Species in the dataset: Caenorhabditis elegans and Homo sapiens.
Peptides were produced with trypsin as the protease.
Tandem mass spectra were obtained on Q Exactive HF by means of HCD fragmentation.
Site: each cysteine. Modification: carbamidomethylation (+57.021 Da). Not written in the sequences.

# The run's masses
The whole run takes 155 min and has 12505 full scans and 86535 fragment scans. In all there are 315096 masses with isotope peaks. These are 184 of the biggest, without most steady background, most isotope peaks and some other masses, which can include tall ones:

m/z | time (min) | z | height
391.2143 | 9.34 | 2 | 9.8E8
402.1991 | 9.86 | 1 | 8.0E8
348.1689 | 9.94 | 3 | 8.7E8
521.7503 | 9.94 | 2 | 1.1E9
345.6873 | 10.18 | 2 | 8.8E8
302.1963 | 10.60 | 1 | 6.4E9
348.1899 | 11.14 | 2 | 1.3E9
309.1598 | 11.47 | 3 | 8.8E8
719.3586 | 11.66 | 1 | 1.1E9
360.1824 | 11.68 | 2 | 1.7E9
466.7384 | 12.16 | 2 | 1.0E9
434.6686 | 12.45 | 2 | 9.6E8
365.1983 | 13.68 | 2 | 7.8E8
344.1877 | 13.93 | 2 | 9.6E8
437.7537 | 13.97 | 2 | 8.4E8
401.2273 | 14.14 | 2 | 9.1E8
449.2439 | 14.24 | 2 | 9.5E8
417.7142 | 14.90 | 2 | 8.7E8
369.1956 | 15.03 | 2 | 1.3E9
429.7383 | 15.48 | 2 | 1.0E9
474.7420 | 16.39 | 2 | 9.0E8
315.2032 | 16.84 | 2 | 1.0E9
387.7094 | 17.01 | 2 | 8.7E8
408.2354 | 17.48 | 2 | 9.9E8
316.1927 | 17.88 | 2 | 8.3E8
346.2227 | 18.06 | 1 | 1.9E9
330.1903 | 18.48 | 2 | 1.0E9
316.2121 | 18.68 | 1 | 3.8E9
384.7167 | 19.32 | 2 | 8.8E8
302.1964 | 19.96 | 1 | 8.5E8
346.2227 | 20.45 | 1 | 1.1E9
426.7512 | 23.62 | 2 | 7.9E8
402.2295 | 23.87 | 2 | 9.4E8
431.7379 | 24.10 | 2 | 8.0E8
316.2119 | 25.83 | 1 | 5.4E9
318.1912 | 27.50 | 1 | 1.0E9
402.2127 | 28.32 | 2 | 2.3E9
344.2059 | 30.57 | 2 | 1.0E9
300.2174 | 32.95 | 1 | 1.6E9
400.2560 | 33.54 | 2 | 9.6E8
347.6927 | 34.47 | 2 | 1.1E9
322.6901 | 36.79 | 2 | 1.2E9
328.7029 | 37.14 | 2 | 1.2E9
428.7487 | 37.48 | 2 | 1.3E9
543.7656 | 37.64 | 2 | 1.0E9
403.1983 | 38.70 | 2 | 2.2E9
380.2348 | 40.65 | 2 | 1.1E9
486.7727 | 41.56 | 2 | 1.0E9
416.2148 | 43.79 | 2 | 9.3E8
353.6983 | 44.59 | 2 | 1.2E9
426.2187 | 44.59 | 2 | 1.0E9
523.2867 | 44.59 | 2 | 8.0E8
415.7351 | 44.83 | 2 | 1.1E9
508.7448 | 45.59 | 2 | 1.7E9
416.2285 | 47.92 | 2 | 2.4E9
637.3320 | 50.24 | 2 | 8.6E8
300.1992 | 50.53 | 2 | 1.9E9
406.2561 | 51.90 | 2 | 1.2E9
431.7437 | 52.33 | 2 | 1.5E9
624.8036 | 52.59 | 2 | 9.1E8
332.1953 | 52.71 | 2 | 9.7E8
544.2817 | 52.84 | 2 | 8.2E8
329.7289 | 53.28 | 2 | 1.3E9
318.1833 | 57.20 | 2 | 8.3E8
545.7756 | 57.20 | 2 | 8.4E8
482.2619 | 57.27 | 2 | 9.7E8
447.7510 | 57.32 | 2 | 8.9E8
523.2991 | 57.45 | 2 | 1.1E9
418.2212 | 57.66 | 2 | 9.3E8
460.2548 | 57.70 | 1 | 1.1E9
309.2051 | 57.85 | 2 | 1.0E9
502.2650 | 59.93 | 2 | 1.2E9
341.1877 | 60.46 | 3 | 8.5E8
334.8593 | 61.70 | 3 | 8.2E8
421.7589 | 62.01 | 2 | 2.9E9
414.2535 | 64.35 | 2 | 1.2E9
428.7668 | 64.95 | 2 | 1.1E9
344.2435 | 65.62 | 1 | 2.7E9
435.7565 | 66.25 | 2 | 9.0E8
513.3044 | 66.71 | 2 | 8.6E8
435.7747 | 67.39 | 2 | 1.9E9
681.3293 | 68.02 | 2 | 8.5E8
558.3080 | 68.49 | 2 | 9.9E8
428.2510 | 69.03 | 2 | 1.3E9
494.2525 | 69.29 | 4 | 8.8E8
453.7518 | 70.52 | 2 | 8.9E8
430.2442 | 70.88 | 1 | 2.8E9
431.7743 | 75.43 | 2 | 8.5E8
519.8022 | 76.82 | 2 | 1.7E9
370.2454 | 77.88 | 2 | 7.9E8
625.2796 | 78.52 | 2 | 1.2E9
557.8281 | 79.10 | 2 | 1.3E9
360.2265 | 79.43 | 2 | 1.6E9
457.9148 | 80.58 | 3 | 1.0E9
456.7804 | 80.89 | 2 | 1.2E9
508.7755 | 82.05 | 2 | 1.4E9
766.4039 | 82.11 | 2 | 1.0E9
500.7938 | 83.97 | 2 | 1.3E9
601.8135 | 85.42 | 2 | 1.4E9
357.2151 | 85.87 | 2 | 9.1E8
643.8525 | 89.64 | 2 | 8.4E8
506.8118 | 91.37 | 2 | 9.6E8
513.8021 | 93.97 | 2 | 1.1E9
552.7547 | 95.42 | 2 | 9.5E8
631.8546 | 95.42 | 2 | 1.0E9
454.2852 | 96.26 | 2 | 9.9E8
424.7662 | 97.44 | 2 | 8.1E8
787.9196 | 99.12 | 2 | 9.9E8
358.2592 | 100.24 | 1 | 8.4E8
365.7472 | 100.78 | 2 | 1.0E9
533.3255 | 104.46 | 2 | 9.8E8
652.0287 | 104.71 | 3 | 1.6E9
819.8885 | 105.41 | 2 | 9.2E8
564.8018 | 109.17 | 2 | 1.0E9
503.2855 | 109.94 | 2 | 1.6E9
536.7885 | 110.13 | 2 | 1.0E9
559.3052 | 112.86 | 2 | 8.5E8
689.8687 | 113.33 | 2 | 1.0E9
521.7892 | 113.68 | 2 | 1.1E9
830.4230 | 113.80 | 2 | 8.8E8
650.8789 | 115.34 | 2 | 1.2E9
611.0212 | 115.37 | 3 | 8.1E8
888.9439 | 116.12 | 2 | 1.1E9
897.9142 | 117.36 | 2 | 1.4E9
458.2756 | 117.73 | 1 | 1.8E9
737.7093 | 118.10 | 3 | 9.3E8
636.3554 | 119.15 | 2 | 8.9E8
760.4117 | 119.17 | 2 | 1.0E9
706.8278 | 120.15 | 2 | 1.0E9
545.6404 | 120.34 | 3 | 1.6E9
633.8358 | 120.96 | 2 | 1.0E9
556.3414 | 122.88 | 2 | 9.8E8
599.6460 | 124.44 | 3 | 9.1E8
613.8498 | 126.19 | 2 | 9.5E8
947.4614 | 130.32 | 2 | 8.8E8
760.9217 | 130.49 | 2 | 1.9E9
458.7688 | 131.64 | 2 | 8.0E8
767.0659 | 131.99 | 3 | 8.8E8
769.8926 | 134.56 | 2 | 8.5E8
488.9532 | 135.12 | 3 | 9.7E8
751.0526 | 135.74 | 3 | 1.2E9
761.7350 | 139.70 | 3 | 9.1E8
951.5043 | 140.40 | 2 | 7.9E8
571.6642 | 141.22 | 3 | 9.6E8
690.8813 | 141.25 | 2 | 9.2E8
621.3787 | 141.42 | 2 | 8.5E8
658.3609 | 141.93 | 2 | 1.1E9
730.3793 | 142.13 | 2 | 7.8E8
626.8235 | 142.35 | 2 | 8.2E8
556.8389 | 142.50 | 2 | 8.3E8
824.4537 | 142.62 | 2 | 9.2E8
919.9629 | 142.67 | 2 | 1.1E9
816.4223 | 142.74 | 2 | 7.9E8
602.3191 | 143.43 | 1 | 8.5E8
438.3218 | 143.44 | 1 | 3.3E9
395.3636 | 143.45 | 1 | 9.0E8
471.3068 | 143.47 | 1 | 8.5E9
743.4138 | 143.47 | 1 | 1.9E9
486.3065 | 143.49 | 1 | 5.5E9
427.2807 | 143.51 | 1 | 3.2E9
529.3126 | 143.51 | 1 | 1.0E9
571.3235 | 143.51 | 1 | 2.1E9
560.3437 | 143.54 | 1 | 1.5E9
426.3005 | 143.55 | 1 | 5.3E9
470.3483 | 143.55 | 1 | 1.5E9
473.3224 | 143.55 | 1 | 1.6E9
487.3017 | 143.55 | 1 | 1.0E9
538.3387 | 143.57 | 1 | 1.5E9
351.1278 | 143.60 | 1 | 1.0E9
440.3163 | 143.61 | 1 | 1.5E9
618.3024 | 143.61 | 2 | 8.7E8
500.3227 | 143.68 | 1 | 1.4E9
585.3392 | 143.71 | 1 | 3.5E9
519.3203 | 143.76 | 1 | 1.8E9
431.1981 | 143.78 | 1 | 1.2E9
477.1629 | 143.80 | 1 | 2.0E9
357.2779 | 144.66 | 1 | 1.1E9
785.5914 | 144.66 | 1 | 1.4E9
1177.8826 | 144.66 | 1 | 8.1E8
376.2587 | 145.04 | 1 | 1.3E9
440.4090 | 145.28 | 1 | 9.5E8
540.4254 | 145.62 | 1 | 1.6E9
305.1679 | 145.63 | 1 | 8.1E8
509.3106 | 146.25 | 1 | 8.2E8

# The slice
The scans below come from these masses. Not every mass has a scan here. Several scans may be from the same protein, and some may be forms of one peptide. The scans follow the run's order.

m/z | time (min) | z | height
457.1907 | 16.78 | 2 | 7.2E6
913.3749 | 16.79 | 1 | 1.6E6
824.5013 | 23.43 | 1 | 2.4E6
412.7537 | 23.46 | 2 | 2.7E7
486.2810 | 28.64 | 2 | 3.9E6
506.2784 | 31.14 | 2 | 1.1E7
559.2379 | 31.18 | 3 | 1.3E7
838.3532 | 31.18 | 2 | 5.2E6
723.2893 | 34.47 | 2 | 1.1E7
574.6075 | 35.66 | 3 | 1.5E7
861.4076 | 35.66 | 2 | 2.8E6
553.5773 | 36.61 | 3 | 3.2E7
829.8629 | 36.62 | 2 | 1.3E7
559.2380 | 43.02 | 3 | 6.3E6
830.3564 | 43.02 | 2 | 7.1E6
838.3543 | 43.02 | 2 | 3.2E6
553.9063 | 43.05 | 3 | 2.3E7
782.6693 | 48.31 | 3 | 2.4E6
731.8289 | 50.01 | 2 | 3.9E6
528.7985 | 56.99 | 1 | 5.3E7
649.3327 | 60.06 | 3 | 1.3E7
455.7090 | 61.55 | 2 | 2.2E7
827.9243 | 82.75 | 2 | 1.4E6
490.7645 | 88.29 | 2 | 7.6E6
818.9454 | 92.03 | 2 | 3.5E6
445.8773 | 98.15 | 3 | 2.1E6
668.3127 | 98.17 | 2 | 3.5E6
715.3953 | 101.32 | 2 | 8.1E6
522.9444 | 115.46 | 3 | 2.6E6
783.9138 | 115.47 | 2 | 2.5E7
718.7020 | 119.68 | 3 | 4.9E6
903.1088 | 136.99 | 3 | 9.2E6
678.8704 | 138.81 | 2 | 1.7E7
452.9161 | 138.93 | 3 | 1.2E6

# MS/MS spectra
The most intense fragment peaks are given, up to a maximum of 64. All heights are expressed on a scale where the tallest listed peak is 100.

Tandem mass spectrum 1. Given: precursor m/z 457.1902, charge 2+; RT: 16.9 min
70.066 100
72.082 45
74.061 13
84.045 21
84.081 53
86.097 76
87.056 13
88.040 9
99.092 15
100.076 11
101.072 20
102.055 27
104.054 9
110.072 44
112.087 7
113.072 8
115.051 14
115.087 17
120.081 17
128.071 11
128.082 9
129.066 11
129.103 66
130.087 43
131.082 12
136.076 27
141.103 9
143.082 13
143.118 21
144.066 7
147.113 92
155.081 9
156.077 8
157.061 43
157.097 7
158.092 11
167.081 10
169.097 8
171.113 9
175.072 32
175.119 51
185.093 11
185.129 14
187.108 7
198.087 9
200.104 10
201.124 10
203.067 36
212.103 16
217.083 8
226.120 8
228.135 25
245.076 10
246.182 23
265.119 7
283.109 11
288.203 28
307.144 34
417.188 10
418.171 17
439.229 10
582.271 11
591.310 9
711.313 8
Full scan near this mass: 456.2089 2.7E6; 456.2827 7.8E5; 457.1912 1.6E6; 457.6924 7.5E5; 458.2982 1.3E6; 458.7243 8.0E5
Assignment: SDEFQCK [95%]
Peak identities:
mz,ion
84.045,imm(E-H2O)
84.081,imm(K-NH3)
88.040,imm(D)
101.072,imm(Q)
102.055,imm(E)
120.081,imm(F)
129.103,y(1)-H2O
130.087,y(1)-NH3
147.113,y(1)
175.072,a(2)
203.067,b(2)
307.144,y(2)
418.171,y(3)-NH3
582.271,y(4)
711.313,y(5)

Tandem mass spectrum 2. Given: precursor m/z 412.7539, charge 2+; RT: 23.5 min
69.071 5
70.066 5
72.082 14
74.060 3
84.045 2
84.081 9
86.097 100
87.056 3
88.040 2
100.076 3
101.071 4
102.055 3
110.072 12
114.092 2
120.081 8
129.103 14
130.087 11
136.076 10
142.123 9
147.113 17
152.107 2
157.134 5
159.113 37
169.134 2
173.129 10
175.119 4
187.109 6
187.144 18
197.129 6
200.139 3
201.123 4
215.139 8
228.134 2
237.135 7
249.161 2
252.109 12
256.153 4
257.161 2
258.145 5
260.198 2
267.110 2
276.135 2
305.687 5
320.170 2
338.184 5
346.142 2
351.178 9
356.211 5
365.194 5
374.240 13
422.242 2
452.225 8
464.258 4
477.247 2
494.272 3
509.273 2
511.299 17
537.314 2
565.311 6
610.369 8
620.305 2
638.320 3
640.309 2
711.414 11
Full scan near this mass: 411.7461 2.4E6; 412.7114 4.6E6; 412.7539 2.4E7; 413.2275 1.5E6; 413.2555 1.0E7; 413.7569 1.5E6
Assignment: ITVHNIK [95%]
Peak identities:
mz,ion
72.082,imm(V)
74.060,imm(T)
84.081,imm(K-NH3)
86.097,imm(L/I)
87.056,imm(N)
110.072,imm(H)
129.103,y(1)-H2O
130.087,y(1)-NH3
147.113,y(1)
173.129,internal TV-CO
187.144,a(2)
197.129,b(2)-H2O
200.139,internal NI-CO
201.123,internal TV
215.139,b(2)
228.134,internal NI
237.135,internal VH
252.109,internal HN
256.153,y(4)^2+
260.198,y(2)
305.687,y(5)^2+
320.170,internal TVH-H2O
338.184,internal TVH
351.178,internal VHN
356.211,y(6)^2+
365.194,internal HNI
374.240,y(3)
452.225,internal TVHN
494.272,y(4)-NH3
511.299,y(4)
537.314,a(5)
565.311,b(5)
610.369,y(5)
711.414,y(6)

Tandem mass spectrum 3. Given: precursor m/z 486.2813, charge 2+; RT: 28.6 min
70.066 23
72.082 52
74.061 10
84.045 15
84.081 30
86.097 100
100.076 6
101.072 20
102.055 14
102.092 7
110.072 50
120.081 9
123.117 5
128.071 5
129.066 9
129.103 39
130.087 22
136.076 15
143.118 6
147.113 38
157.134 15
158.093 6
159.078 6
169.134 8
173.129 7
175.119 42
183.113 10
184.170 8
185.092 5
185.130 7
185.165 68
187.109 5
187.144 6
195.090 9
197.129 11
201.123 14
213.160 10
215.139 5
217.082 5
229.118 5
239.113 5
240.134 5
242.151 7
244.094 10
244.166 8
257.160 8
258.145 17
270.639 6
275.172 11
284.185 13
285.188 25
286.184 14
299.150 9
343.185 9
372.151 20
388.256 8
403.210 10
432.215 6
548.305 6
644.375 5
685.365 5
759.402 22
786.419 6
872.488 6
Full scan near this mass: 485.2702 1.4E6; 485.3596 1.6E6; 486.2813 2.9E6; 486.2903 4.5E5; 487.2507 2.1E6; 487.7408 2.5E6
Assignment: VIDQQIQK [99%]
Peak identities:
mz,ion
72.082,imm(V)
84.045,imm(Q-NH3)
84.081,imm(K-NH3)
86.097,imm(L/I)
101.072,imm(Q)
129.103,y(1)-H2O
130.087,y(1)-NH3
147.113,y(1)
185.165,a(2)
213.160,b(2)
257.160,y(2)-H2O
258.145,y(2)-NH3
275.172,y(2)
372.151,internal DQQ
388.256,y(3)
644.375,y(5)
759.402,y(6)
872.488,y(7)

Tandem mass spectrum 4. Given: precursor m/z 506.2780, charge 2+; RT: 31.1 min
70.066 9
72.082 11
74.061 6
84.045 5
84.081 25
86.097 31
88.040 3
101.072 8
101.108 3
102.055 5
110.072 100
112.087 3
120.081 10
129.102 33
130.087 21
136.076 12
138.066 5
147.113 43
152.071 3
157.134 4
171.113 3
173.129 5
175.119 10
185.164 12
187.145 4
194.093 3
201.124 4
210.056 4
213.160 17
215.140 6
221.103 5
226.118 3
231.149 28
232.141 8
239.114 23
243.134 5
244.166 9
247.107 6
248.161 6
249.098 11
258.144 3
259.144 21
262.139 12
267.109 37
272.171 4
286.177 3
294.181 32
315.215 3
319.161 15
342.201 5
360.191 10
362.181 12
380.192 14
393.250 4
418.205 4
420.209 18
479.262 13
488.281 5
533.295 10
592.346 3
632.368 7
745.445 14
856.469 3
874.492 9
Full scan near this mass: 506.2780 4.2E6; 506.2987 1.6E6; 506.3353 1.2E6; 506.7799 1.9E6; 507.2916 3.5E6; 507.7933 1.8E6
Assignment: HEIVLTGDK [99%]
Peak identities:
mz,ion
72.082,imm(V)
74.061,imm(T)
84.045,imm(E-H2O)
84.081,imm(K-NH3)
86.097,imm(L/I)
88.040,imm(D)
101.108,imm(K)
102.055,imm(E)
110.072,imm(H)
129.102,y(1)-H2O
130.087,y(1)-NH3
147.113,y(1)
185.164,internal IV-CO
187.145,internal LT-CO
213.160,internal IV
215.140,internal LT
239.114,a(2)
243.134,internal EI
249.098,b(2)-H2O
258.144,y(5)-H2O^2+
262.139,y(2)
267.109,b(2)
319.161,y(3)
342.201,internal EIV
362.181,b(3)-H2O
380.192,b(3)
420.209,y(4)
479.262,b(4)
533.295,y(5)
592.346,b(5)
632.368,y(6)
745.445,y(7)
874.492,y(8)

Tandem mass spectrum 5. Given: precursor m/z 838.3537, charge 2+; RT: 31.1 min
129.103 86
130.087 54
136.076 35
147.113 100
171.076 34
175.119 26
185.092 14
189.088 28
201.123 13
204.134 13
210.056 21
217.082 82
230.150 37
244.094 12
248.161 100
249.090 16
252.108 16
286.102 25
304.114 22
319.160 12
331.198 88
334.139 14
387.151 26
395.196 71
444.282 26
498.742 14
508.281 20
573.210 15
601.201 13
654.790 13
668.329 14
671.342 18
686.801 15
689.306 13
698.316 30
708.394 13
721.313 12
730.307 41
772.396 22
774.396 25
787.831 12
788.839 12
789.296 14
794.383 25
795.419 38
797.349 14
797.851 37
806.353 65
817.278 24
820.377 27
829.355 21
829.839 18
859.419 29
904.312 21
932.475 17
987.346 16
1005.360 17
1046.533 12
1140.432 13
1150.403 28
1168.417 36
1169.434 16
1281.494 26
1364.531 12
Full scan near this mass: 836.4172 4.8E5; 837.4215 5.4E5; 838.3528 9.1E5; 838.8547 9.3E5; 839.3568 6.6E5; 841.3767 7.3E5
Assignment: TDSTCN(+0.98)HSTYIM(+15.99)TK [99%]
Peak identities:
mz,ion
129.103,y(1)-H2O
130.087,y(1)-NH3
136.076,imm(Y)
147.113,y(1)
189.088,a(2)
217.082,b(2)
230.150,y(2)-H2O
248.161,y(2)
249.090,internal M(+15.99)T
286.102,b(3)-H2O
304.114,b(3)
331.198,y(3)-CH4SO
387.151,b(4)-H2O
395.196,y(3)
444.282,y(4)-CH4SO
498.742,y(8)^2+
508.281,y(4)
671.342,y(5)
686.801,y(11)^2+
698.316,y(12)-CH4SO^2+
708.394,y(6)-CH4SO
721.313,y(12)-H2O^2+
730.307,y(12)^2+
772.396,y(6)
787.831,y(13)^2+
795.419,y(7)-CH4SO
806.353,prec-CH4SO^2+
817.278,b(7)
829.355,prec-H2O^2+
829.839,prec-NH3^2+
859.419,y(7)
904.312,b(8)
987.346,b(9)-H2O
1005.360,b(9)
1140.432,a(10)
1150.403,b(10)-H2O
1168.417,b(10)
1281.494,b(11)

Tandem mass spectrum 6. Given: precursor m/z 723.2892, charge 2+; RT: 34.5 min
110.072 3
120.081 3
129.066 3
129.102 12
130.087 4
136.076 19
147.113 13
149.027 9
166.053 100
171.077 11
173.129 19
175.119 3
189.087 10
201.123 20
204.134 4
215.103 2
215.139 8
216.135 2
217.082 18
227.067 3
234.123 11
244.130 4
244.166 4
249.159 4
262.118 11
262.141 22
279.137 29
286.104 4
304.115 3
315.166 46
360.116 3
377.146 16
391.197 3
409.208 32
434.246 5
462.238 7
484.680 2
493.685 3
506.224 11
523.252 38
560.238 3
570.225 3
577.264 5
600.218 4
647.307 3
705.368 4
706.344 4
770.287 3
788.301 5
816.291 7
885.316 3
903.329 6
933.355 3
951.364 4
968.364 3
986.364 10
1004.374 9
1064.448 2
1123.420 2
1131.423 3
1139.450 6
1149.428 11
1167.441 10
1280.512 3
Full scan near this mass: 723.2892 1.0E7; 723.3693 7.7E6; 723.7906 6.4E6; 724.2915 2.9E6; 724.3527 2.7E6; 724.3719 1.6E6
Assignment: TDSTCNHSTYIM(+15.99) [99%]
Peak identities:
mz,ion
110.072,imm(H)
136.076,imm(Y)
166.053,y(1)
189.087,a(2)
215.139,y(2)-CH4SO
217.082,b(2)
279.137,y(2)
286.104,b(3)-H2O
304.115,b(3)
493.685,b(9)-H2O^2+
788.301,a(7)
816.291,b(7)
885.316,b(8)-H2O
903.329,b(8)
986.364,b(9)-H2O
1004.374,b(9)
1139.450,a(10)
1149.428,b(10)-H2O
1167.441,b(10)
1280.512,b(11)

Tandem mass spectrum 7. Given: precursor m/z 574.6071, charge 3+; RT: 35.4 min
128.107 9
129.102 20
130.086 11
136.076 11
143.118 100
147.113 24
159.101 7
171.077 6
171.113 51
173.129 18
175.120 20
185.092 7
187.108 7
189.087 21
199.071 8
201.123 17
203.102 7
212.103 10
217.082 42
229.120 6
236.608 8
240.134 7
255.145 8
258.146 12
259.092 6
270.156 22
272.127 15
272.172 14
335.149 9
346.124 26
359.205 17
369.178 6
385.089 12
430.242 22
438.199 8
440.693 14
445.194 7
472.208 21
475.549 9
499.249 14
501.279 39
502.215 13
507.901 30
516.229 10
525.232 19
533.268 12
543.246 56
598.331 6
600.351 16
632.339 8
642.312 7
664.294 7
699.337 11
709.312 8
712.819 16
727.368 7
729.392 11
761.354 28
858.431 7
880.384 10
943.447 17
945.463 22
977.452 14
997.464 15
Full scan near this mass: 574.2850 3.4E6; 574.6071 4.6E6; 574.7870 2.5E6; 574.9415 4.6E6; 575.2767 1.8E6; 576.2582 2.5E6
Assignment: VTPPNESPSNGVAHCR [99%]
Peak identities:
mz,ion
173.129,a(2)
175.120,y(1)
201.123,b(2)
236.608,y(3)^2+
272.127,y(4)^2+
335.149,y(2)
438.199,internal PPNE
472.208,y(3)
475.549,y(13)^3+
507.901,y(14)^3+
525.232,y(4)-H2O
543.246,y(4)
642.312,y(5)
664.294,y(12)^2+
699.337,y(6)
712.819,y(13)^2+
761.354,y(14)^2+
997.464,y(9)

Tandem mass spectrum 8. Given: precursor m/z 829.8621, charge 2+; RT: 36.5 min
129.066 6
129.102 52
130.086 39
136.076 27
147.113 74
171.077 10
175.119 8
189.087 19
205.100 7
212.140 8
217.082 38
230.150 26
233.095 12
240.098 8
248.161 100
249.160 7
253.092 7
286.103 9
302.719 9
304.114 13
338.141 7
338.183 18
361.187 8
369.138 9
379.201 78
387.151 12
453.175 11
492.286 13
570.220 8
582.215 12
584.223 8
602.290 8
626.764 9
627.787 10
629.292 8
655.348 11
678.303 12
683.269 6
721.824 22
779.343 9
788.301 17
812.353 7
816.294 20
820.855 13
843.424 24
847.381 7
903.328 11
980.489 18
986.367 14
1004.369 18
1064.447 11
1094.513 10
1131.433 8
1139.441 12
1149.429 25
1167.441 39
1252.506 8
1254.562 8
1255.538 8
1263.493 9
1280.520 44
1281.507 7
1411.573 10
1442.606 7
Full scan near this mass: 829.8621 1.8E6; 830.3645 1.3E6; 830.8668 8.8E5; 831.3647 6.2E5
Compared with scan 5, this peptide measures about 16.98 Da lighter. The peaks in common include that scan's b(2), b(3), y(1) and y(2). Moved by the same mass, divided by the ion's charge: that scan's y(11)^2+ to 678.303, y(12)^2+ to 721.824, y(13)^2+ to 779.343.
Assignment: TDSTCNHSTYIMTK [99%]
Peak identities:
mz,ion
129.102,y(1)-H2O
130.086,y(1)-NH3
136.076,imm(Y)
147.113,y(1)
189.087,a(2)
205.100,internal MT-CO
217.082,b(2)
230.150,y(2)-H2O
233.095,internal MT
248.161,y(2)
286.103,b(3)-H2O
304.114,b(3)
361.187,y(3)-H2O
379.201,y(3)
387.151,b(4)-H2O
492.286,y(4)
584.223,b(10)^2+
627.787,y(10)^2+
655.348,y(5)
678.303,y(11)^2+
721.824,y(12)^2+
779.343,y(13)^2+
788.301,a(7)
816.294,b(7)
820.855,prec-H2O^2+
843.424,y(7)
903.328,b(8)
980.489,y(8)
986.367,b(9)-H2O
1004.369,b(9)
1139.441,a(10)
1149.429,b(10)-H2O
1167.441,b(10)
1254.562,y(10)
1263.493,b(11)-NH3
1280.520,b(11)
1411.573,b(12)

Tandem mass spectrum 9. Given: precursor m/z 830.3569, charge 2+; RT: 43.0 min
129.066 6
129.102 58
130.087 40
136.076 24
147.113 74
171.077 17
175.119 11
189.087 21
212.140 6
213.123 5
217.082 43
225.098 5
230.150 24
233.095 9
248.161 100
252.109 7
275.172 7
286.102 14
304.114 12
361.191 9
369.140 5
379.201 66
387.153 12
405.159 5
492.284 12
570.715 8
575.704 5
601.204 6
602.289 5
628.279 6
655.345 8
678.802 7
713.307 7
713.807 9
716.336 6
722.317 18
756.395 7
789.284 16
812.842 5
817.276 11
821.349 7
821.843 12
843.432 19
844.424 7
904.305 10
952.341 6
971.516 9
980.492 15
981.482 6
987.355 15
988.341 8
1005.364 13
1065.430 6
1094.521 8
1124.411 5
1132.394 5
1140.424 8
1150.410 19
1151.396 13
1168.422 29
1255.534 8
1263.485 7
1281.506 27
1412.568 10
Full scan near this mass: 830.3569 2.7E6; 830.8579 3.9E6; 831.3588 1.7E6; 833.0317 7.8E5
Compared with scan 8, this peptide measures about 0.99 Da heavier. Shared peaks include that scan's b(3), y(1), y(2), y(3), y(4), y(5), y(7) and y(8). Shifted by that mass: scan 8's b(7) to 817.276, b(8) to 904.305, b(9) to 1005.364, b(10) to 1168.422, b(11) to 1281.506.
Assignment: TDSTCN(+0.98)HSTYIMTK [99%]
Peak identities:
mz,ion
129.102,y(1)-H2O
130.087,y(1)-NH3
136.076,imm(Y)
147.113,y(1)
189.087,a(2)
217.082,b(2)
225.098,internal HS
230.150,y(2)-H2O
233.095,internal MT
248.161,y(2)
286.102,b(3)-H2O
304.114,b(3)
361.191,y(3)-H2O
379.201,y(3)
387.153,b(4)-H2O
405.159,b(4)
492.284,y(4)
575.704,b(10)-H2O^2+
628.279,y(10)^2+
655.345,y(5)
678.802,y(11)^2+
713.307,y(12)-H2O^2+
713.807,y(12)-NH3^2+
722.317,y(12)^2+
756.395,y(6)
789.284,a(7)
817.276,b(7)
821.349,prec-H2O^2+
821.843,prec-NH3^2+
843.432,y(7)
904.305,b(8)
980.492,y(8)
987.355,b(9)-H2O
988.341,b(9)-NH3
1005.364,b(9)
1140.424,a(10)
1150.410,b(10)-H2O
1151.396,b(10)-NH3
1168.422,b(10)
1255.534,y(10)
1263.485,b(11)-H2O
1281.506,b(11)
1412.568,b(12)

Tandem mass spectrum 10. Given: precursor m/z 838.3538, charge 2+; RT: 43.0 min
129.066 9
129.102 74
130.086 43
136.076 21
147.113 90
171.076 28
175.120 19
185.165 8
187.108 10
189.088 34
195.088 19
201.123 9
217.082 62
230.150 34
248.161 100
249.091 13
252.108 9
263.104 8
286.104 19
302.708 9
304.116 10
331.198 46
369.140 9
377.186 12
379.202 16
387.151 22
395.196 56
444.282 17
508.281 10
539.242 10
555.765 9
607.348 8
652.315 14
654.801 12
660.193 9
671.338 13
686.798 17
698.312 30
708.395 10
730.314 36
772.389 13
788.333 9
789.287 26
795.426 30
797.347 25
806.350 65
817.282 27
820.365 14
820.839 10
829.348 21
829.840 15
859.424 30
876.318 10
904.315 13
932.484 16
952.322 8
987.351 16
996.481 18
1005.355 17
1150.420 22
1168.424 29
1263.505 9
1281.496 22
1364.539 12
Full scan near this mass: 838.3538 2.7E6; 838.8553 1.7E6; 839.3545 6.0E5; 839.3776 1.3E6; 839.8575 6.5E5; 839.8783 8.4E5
The same precursor as scan 5, but 12 min later. Shared peaks include scan 5's y(2), y(3), y(4), y(5), y(6), y(7), y(11)^2+ and y(12)^2+.
Assignment: TDSTCN(+0.98)HSTYIM(+15.99)TK [98%]
Peak identities:
mz,ion
129.102,y(1)-H2O
130.086,y(1)-NH3
136.076,imm(Y)
147.113,y(1)
189.088,a(2)
217.082,b(2)
230.150,y(2)-H2O
248.161,y(2)
249.091,internal M(+15.99)T
286.104,b(3)-H2O
304.116,b(3)
331.198,y(3)-CH4SO
377.186,y(3)-H2O
387.151,b(4)-H2O
395.196,y(3)
444.282,y(4)-CH4SO
508.281,y(4)
607.348,y(5)-CH4SO
654.801,y(11)-CH4SO^2+
671.338,y(5)
686.798,y(11)^2+
698.312,y(12)-CH4SO^2+
708.395,y(6)-CH4SO
730.314,y(12)^2+
772.389,y(6)
789.287,a(7)
795.426,y(7)-CH4SO
806.350,prec-CH4SO^2+
817.282,b(7)
829.348,prec-H2O^2+
829.840,prec-NH3^2+
859.424,y(7)
876.318,a(8)
904.315,b(8)
932.484,y(8)-CH4SO
987.351,b(9)-H2O
996.481,y(8)
1005.355,b(9)
1150.420,b(10)-H2O
1168.424,b(10)
1263.505,b(11)-H2O
1281.496,b(11)
1364.539,b(12)-CH4SO

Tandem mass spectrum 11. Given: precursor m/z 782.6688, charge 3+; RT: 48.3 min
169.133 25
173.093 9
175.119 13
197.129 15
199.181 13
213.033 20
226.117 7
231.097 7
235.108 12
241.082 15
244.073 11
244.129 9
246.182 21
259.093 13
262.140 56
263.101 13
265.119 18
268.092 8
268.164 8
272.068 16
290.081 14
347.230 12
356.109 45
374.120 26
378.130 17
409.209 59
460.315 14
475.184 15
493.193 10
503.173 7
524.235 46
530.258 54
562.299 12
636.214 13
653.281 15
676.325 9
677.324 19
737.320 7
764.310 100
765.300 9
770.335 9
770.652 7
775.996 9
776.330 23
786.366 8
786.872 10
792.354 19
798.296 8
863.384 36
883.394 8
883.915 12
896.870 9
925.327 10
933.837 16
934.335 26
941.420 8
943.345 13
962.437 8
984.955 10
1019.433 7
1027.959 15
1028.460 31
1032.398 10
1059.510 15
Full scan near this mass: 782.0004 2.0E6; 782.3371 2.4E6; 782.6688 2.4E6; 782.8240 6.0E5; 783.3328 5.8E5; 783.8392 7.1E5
Assignment: ECSSDGHTERCEYTGDLTVK via the M+2 peak [70%]
Peak identities:
mz,ion
246.182,y(2)
272.068,b(2)-H2O
290.081,b(2)
347.230,y(3)
460.315,y(4)
775.996,prec-H2O^3+
776.330,prec-NH3^3+
786.366,y(13)^2+
786.872,y(13)^2+ 13C
933.837,b(16)-H2O^2+
934.335,b(16)-NH3^2+
1027.959,y(18)^2+
1028.460,y(18)^2+ 13C

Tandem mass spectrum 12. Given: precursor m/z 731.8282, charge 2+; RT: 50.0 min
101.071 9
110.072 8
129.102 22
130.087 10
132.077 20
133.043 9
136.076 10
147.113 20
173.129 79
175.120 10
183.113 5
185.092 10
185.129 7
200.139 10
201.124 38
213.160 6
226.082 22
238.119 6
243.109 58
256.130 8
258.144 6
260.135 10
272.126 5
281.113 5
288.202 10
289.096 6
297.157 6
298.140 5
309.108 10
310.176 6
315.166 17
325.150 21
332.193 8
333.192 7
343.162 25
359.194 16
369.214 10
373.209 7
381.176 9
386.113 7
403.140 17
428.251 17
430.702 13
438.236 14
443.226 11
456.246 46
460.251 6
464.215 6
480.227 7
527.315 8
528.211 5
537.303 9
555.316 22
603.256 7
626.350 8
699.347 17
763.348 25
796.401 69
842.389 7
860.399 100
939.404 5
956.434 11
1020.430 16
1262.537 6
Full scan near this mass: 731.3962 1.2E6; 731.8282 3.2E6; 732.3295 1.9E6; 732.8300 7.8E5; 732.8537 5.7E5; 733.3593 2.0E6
Assignment: TVNQCPPGEM(+15.99)WK [99%]
Peak identities:
mz,ion
101.071,imm(Q)
129.102,y(1)-H2O
130.087,y(1)-NH3
133.043,imm(C(cam))
147.113,y(1)
173.129,a(2)
183.113,b(2)-H2O
201.124,b(2)
297.157,b(3)-H2O
298.140,b(3)-NH3
315.166,b(3)
333.192,y(2)
381.176,internal PPGE
403.140,internal NQC
430.702,y(7)^2+
443.226,b(4)
480.227,y(3)
528.211,internal PPGEM(+15.99)
603.256,b(5)
699.347,y(6)-CH4SO
763.348,y(6)
796.401,y(7)-CH4SO
842.389,y(7)-H2O
860.399,y(7)
956.434,y(8)-CH4SO
1020.430,y(8)
1262.537,y(10)

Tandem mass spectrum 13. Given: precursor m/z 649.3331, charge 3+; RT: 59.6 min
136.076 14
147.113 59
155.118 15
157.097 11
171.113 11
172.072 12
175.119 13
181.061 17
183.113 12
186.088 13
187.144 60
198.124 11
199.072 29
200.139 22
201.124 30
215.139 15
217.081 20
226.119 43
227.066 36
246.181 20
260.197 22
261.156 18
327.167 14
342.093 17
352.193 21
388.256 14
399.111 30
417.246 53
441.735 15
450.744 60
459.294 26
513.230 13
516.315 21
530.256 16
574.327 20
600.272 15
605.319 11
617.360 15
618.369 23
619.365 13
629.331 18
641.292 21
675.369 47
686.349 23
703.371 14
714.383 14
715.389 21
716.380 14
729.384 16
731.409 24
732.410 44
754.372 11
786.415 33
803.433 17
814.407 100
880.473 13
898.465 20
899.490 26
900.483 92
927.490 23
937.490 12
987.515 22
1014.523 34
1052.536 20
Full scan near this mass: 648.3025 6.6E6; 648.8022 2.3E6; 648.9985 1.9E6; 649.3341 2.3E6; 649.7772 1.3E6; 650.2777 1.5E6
Assignment: not identified

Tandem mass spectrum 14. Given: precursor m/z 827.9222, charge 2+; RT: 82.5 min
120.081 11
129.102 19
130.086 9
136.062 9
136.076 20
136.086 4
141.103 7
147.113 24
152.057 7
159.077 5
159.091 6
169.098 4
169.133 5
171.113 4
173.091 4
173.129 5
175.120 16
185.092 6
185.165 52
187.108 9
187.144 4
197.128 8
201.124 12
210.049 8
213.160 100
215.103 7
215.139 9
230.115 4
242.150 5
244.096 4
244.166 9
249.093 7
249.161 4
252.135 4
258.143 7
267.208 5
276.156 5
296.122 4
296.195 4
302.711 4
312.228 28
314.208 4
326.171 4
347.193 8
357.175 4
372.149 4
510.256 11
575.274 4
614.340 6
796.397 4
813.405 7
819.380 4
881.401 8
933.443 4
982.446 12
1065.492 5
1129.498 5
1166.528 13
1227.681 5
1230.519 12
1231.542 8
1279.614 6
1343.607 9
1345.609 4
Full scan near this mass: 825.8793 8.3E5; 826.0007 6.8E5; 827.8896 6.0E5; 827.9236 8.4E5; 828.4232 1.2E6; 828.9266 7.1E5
Assignment: VLVLTM(+15.99)TNQEYAEK [99%]
Peak identities:
mz,ion
129.102,y(1)-H2O
130.086,y(1)-NH3
136.076,imm(Y)
147.113,y(1)
185.165,a(2)
187.144,internal LT-CO
197.128,internal LT-H2O
213.160,b(2)
215.139,internal LT
258.143,y(2)-H2O
276.156,y(2)
296.195,internal VLT-H2O
312.228,b(3)
314.208,internal VLT
347.193,y(3)
372.149,internal NQE
510.256,y(4)
881.401,y(7)
982.446,y(8)
1065.492,y(9)-CH4SO
1166.528,y(10)-CH4SO
1279.614,y(11)-CH4SO
1343.607,y(11)

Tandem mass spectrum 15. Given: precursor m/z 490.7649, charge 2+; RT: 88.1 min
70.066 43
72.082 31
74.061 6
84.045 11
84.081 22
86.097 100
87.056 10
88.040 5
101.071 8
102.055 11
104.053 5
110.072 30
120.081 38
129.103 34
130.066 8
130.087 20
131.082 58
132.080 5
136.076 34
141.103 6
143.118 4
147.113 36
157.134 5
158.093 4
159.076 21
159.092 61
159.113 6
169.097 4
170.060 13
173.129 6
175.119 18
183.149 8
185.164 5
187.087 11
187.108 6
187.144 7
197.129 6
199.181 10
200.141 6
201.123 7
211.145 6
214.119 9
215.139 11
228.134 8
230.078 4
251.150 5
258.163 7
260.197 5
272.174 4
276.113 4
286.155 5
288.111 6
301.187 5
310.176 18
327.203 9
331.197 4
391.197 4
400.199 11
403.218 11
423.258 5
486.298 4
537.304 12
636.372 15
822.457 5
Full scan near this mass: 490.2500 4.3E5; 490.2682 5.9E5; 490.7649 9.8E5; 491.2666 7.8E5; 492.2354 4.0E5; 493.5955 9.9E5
Assignment: SAWVNLYK [99%]
Peak identities:
mz,ion
72.082,imm(V)
84.081,imm(K-NH3)
86.097,imm(L/I)
87.056,imm(N)
129.103,y(1)-H2O
130.087,y(1)-NH3
131.082,a(2)
136.076,imm(Y)
147.113,y(1)
159.076,b(2)
159.092,imm(W)
200.141,internal NL-CO
214.119,internal VN
228.134,internal NL
258.163,internal WV-CO
286.155,internal WV
310.176,y(2)
327.203,internal VNL
391.197,internal NLY
400.199,internal WVN
403.218,y(6)-NH3^2+
423.258,y(3)
537.304,y(4)
636.372,y(5)
822.457,y(6)

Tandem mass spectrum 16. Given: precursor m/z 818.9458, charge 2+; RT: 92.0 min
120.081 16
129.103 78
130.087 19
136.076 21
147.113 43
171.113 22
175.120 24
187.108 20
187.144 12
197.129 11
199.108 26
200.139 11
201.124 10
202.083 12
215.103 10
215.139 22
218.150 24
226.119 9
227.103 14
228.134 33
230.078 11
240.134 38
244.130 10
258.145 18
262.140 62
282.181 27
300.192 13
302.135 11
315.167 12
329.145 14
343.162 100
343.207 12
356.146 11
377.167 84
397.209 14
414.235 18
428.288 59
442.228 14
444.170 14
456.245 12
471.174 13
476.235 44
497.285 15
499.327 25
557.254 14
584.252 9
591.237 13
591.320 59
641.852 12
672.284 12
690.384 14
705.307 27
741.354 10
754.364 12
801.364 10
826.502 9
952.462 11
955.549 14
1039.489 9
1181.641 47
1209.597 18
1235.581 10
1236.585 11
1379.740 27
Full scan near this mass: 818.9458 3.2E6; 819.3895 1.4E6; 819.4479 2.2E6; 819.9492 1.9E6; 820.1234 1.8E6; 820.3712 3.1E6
Assignment: KEPTPEEDLVAPLAK [99%]
Peak identities:
mz,ion
129.103,y(1)-H2O
130.087,y(1)-NH3
147.113,y(1)
200.139,y(2)-H2O
201.124,y(2)-NH3
218.150,y(2)
240.134,b(2)-H2O
258.145,b(2)
282.181,internal APL
356.146,internal PEE
428.288,y(4)
456.245,b(4)
471.174,internal PEED
499.327,y(5)
584.252,internal PEEDL
591.320,y(11)^2+
641.852,y(12)^2+
690.384,y(13)^2+
826.502,y(8)
955.549,y(9)
1039.489,b(9)
1181.641,y(11)
1209.597,b(11)
1379.740,y(13)

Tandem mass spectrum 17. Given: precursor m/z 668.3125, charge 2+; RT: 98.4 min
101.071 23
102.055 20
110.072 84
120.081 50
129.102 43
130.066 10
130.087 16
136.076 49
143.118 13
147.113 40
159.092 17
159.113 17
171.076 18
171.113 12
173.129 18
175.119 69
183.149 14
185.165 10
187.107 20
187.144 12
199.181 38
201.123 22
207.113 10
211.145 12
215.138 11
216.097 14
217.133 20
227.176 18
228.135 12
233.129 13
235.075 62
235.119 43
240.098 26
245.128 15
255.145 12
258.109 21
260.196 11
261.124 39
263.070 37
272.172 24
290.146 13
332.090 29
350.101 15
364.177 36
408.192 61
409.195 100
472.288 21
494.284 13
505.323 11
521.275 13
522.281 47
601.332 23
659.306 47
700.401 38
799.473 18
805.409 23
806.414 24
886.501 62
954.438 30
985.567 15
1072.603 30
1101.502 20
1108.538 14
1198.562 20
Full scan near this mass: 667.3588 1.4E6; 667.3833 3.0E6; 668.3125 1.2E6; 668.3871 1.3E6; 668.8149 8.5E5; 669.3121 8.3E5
Assignment: HPFSMAVFEDR [99%]
Peak identities:
mz,ion
102.055,imm(E)
110.072,imm(H)
120.081,imm(F)
175.119,y(1)
235.119,b(2)
290.146,y(2)
364.177,b(3)-H2O
659.306,prec-H2O^2+
954.438,y(8)
1101.502,y(9)
1198.562,y(10)

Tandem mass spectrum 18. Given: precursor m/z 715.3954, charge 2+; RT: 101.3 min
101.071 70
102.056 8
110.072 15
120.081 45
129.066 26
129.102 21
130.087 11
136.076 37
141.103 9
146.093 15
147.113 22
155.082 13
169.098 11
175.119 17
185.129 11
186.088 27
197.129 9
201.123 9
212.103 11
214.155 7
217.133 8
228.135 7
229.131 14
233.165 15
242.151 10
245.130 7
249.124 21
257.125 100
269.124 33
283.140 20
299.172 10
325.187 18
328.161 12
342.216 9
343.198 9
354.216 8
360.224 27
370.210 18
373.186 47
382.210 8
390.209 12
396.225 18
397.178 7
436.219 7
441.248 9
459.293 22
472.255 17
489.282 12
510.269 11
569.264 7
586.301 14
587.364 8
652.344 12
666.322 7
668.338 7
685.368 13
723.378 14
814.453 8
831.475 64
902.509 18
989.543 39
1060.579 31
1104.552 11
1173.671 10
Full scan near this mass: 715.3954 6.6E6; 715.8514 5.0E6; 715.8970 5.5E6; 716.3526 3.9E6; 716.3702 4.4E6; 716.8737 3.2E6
Assignment: AGQLASAPFQVNVK [99%]
Peak identities:
mz,ion
101.071,a(2)
120.081,imm(F)
129.066,b(2)
129.102,y(1)-H2O
130.087,y(1)-NH3
141.103,internal AP-CO
147.113,y(1)
169.098,internal AP
185.129,internal LA
186.088,internal GQ
214.155,internal QL-CO
217.133,internal PF-CO
228.135,internal QV
229.131,a(3)
242.151,internal QL
245.130,internal PF
257.125,b(3)
299.172,internal GQL
342.216,y(3)-H2O
343.198,y(3)-NH3
360.224,y(3)
370.210,b(4)
373.186,internal PFQ
441.248,b(5)
459.293,y(4)
472.255,internal PFQV
510.269,b(6)-H2O
586.301,internal PFQVN
685.368,internal PFQVNV
814.453,y(7)-NH3
831.475,y(7)
902.509,y(8)
989.543,y(9)
1060.579,y(10)
1173.671,y(11)

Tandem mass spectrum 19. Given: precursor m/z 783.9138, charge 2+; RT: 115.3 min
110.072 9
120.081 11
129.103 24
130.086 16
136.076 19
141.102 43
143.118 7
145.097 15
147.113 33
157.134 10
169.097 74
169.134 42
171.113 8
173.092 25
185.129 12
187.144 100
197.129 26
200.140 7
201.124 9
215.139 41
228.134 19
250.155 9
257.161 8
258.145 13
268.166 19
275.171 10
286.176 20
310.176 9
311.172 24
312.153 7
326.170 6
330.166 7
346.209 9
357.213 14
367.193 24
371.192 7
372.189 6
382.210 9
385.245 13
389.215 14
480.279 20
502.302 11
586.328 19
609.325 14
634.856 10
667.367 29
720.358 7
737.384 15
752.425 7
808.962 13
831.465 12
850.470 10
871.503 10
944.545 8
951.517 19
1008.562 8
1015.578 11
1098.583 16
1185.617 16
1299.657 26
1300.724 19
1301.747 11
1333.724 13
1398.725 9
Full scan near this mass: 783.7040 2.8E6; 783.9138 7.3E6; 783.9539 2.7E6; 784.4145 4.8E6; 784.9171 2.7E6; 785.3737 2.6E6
Assignment: APVNSFTIQEIGYK [99%]
Peak identities:
mz,ion
120.081,imm(F)
129.103,y(1)-H2O
130.086,y(1)-NH3
136.076,imm(Y)
141.102,a(2)
147.113,y(1)
169.097,b(2)
250.155,b(3)-H2O
268.166,b(3)
310.176,y(2)
311.172,internal PVN
371.192,internal IQE
382.210,b(4)
480.279,y(4)
609.325,y(5)
720.358,y(6)-NH3
737.384,y(6)
850.470,y(7)
951.517,y(8)
1098.583,y(9)
1185.617,y(10)
1299.657,y(11)
1398.725,y(12)

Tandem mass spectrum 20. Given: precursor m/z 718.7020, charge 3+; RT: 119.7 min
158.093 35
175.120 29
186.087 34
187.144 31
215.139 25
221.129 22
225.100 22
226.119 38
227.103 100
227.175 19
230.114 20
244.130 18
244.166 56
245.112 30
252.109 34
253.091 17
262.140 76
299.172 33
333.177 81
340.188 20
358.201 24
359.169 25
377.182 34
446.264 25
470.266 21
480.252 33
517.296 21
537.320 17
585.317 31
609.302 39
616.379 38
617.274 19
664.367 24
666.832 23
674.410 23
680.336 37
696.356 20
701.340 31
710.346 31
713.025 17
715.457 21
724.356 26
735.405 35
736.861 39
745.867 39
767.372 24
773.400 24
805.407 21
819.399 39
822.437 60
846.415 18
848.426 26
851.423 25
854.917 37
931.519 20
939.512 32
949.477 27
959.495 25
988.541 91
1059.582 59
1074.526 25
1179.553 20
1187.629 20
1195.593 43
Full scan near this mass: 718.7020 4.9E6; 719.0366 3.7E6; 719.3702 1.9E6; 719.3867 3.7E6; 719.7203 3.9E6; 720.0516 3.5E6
Assignment: (+42.01)-TTLNHASVTLDHSAFAIADK [99%]
Peak identities:
mz,ion
187.144,internal TL-CO
215.139,internal TL
225.100,internal HS
227.103,b(2)-H2O
244.130,y(2)-H2O
245.112,b(2)
252.109,internal NH
253.091,internal DH
262.140,y(2)
333.177,y(3)
340.188,b(3)-H2O
358.201,b(3)
377.182,internal SAFA
446.264,y(4)
480.252,y(9)^2+
517.296,y(5)
609.302,b(5)
664.367,y(6)
666.832,b(12)^2+
680.336,b(6)
701.340,b(13)-H2O^2+
710.346,b(13)^2+
713.025,prec-NH3^3+
735.405,y(7)
736.861,b(14)-H2O^2+
745.867,b(14)^2+
767.372,b(7)
773.400,y(15)^2+
805.407,y(8)-NH3
819.399,b(15)^2+
822.437,y(8)
846.415,b(16)-NH3^2+
848.426,b(8)-H2O
854.917,b(16)^2+
949.477,b(9)-H2O
959.495,y(9)
1074.526,y(10)
1195.593,b(11)

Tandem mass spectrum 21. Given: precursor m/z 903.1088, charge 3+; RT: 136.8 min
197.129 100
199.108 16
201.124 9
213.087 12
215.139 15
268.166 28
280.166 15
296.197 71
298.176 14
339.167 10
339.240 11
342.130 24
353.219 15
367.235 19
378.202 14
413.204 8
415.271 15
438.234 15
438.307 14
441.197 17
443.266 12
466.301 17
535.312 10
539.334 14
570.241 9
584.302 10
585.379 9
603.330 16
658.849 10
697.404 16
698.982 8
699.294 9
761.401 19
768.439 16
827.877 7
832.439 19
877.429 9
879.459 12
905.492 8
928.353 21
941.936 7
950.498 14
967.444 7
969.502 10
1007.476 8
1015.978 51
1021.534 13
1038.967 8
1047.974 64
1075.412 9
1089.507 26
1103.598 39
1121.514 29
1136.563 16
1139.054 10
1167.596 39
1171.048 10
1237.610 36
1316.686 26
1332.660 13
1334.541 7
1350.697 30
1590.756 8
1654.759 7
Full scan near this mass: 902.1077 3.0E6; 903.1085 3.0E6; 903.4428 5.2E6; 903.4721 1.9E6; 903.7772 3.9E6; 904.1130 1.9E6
Assignment: GLPVVFPDEVEENDPTHAGTPM(+15.99)LAR [99%]
Peak identities:
mz,ion
268.166,b(3)
296.197,internal PVV
339.240,a(4)
342.130,internal PDE
367.235,b(4)
438.307,a(5)
441.197,internal PDEV
443.266,internal PVVF
466.301,b(5)
539.334,y(5)-CH4SO
570.241,internal PDEVE
584.302,y(11)^2+
603.330,y(5)
697.404,y(7)-CH4SO
761.401,y(7)
768.439,y(8)-CH4SO
827.877,y(15)^2+
832.439,y(8)
905.492,y(9)-CH4SO
941.936,y(17)^2+
969.502,y(9)
1015.978,y(19)-CH4SO^2+
1038.967,y(19)-H2O^2+
1047.974,y(19)^2+
1089.507,y(20)-CH4SO^2+
1103.598,y(11)-CH4SO
1121.514,y(20)^2+
1139.054,y(21)-CH4SO^2+
1167.596,y(11)
1171.048,y(21)^2+
1590.756,y(15)-CH4SO
1654.759,y(15)

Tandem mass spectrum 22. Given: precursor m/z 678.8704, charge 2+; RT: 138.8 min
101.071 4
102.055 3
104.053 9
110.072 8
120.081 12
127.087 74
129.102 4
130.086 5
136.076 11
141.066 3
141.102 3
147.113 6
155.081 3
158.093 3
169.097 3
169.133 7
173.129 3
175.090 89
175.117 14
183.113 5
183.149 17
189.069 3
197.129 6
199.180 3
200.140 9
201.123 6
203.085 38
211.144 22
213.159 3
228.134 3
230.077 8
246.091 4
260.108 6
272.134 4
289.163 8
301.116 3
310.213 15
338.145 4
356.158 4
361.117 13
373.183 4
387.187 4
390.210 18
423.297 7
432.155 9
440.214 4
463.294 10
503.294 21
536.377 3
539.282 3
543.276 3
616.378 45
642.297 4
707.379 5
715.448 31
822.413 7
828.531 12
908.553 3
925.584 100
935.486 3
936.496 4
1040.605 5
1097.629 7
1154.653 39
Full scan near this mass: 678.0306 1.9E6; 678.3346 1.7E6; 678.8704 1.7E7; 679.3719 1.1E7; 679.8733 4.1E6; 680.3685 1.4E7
Assignment: AMGGDPLVLLTNR [99%]
Peak identities:
mz,ion
104.053,imm(M)
158.093,y(1)-NH3
175.090,a(2)
175.117,y(1)
183.149,internal PL-CO
189.069,internal MG
203.085,b(2)
211.144,internal PL
213.159,internal LV
230.077,internal GGD
246.091,internal MGG
260.108,b(3)
272.134,y(2)-NH3
289.163,y(2)
310.213,internal PLV
361.117,internal MGGD
373.183,y(3)-NH3
390.210,y(3)
423.297,internal PLVL
432.155,b(5)
463.294,y(8)^2+
503.294,y(4)
536.377,internal PLVLL
616.378,y(5)
642.297,b(7)
715.448,y(6)
828.531,y(7)
908.553,y(8)-NH3
925.584,y(8)
1040.605,y(9)
1097.629,y(10)
1154.653,y(11)

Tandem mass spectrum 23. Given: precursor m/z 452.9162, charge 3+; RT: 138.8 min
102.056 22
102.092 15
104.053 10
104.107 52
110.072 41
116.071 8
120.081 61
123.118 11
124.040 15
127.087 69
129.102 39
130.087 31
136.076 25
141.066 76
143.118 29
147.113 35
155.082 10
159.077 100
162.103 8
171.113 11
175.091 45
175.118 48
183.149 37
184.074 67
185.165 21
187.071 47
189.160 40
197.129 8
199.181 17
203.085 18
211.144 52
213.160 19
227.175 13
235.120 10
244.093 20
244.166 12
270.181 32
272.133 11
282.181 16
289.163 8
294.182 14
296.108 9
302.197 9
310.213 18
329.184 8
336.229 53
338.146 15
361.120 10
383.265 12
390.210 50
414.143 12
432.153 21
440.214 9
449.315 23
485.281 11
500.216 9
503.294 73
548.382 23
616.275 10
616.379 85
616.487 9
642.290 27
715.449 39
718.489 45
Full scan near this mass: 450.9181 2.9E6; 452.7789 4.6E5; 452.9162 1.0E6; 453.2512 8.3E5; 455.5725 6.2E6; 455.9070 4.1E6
The same neutral mass as scan 22, in a different charge state and at about the same time. Shared peaks include that scan's b(5), b(7), y(1), y(2), y(3), y(4), y(5) and y(6).
Assignment: AMGGDPLVLLTNR [99%]
Peak identities:
mz,ion
104.053,imm(M)
175.091,a(2)
175.118,y(1)
203.085,b(2)
272.133,y(2)-NH3
289.163,y(2)
310.213,internal PLV
329.184,internal LTN
361.120,internal MGGD
390.210,y(3)
414.143,b(5)-H2O
432.153,b(5)
485.281,y(4)-H2O
503.294,y(4)
616.379,y(5)
642.290,b(7)
715.449,y(6)

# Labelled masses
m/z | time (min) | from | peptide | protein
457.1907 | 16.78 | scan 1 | SDEFQCK | gldi-2
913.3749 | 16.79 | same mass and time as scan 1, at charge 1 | SDEFQCK | gldi-2
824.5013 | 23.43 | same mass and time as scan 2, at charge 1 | ITVHNIK | MARVEL domain-containing protein (Q9U1R9)
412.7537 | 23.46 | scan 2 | ITVHNIK | MARVEL domain-containing protein (Q9U1R9)
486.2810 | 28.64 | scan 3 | VIDQQIQK | Transport and Golgi organization protein 1 homolog (Q22666)
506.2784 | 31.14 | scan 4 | HEIVLTGDK | gldi-2
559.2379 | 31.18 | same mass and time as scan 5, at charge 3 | TDSTCN(+0.98)HSTYIM(+15.99)TK | ule-4
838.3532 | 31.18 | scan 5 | TDSTCN(+0.98)HSTYIM(+15.99)TK | ule-4
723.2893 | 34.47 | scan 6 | TDSTCNHSTYIM(+15.99) | ule-4
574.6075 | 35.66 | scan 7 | VTPPNESPSNGVAHCR | ule-4
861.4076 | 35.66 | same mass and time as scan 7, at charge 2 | VTPPNESPSNGVAHCR | ule-4
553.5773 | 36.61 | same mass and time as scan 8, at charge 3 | TDSTCNHSTYIMTK | ule-4
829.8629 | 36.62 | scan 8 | TDSTCNHSTYIMTK | ule-4
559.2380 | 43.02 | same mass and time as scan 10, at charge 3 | TDSTCN(+0.98)HSTYIM(+15.99)TK | ule-4
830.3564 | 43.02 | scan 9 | TDSTCN(+0.98)HSTYIMTK | ule-4
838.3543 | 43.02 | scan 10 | TDSTCN(+0.98)HSTYIM(+15.99)TK | ule-4
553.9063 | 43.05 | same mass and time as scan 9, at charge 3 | TDSTCN(+0.98)HSTYIMTK | ule-4
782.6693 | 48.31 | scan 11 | ECSSDGHTERCEYTGDLTVK via the M+2 peak (uncertain) | ule-4, if the peptide is right
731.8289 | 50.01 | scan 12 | TVNQCPPGEM(+15.99)WK | gldi-2
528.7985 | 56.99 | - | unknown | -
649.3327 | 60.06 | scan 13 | unknown | -
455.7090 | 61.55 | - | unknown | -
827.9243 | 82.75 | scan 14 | VLVLTM(+15.99)TNQEYAEK | Transport and Golgi organization protein 1 homolog (Q22666)
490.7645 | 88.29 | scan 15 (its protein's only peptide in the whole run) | SAWVNLYK | Complex 1 LYR protein domain-containing protein (A0A2R8F5A8) (rests on one peptide)
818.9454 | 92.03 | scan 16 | KEPTPEEDLVAPLAK | erfa-3
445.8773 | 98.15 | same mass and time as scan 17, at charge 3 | HPFSMAVFEDR | gldi-2
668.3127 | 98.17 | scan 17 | HPFSMAVFEDR | gldi-2
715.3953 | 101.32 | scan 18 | AGQLASAPFQVNVK | dgn-1
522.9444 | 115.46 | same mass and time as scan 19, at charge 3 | APVNSFTIQEIGYK | dgn-1
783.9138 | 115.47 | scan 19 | APVNSFTIQEIGYK | dgn-1
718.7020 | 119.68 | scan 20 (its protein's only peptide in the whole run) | (+42.01)-TTLNHASVTLDHSAFAIADK | epg-6 (rests on one peptide)
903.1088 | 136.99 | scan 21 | GLPVVFPDEVEENDPTHAGTPM(+15.99)LAR | dgn-1
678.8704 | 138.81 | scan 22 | AMGGDPLVLLTNR | gldi-2
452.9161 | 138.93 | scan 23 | AMGGDPLVLLTNR | gldi-2

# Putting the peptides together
- Scans 1, 4, 12, 17, 22 and 23: 5 peptides of EGF-like domain-containing protein (gldi-2, Q7JP80). These scans cover residues 112-118, 210-221, 482-494, 561-569 and 705-715 of its 911 residues.
- Scans 3 and 14: 2 peptides of Transport and Golgi organization protein 1 homolog (CELE_T22C1.6, Q22666). These scans cover residues 159-166 and 287-300 of its 335 residues.
- Scans 5, 6, 7, 8, 9 and 10: 3 peptides of UPF0375 protein ule-4 (ule-4, O62053). These scans cover residues 53-82 of its 111 residues. Scan 11 may belong here too.
- Scans 18, 19 and 21: 3 peptides of Dystroglycan 1 (dgn-1, Q22629). These scans cover residues 319-332, 373-386 and 513-537 of its 584 residues.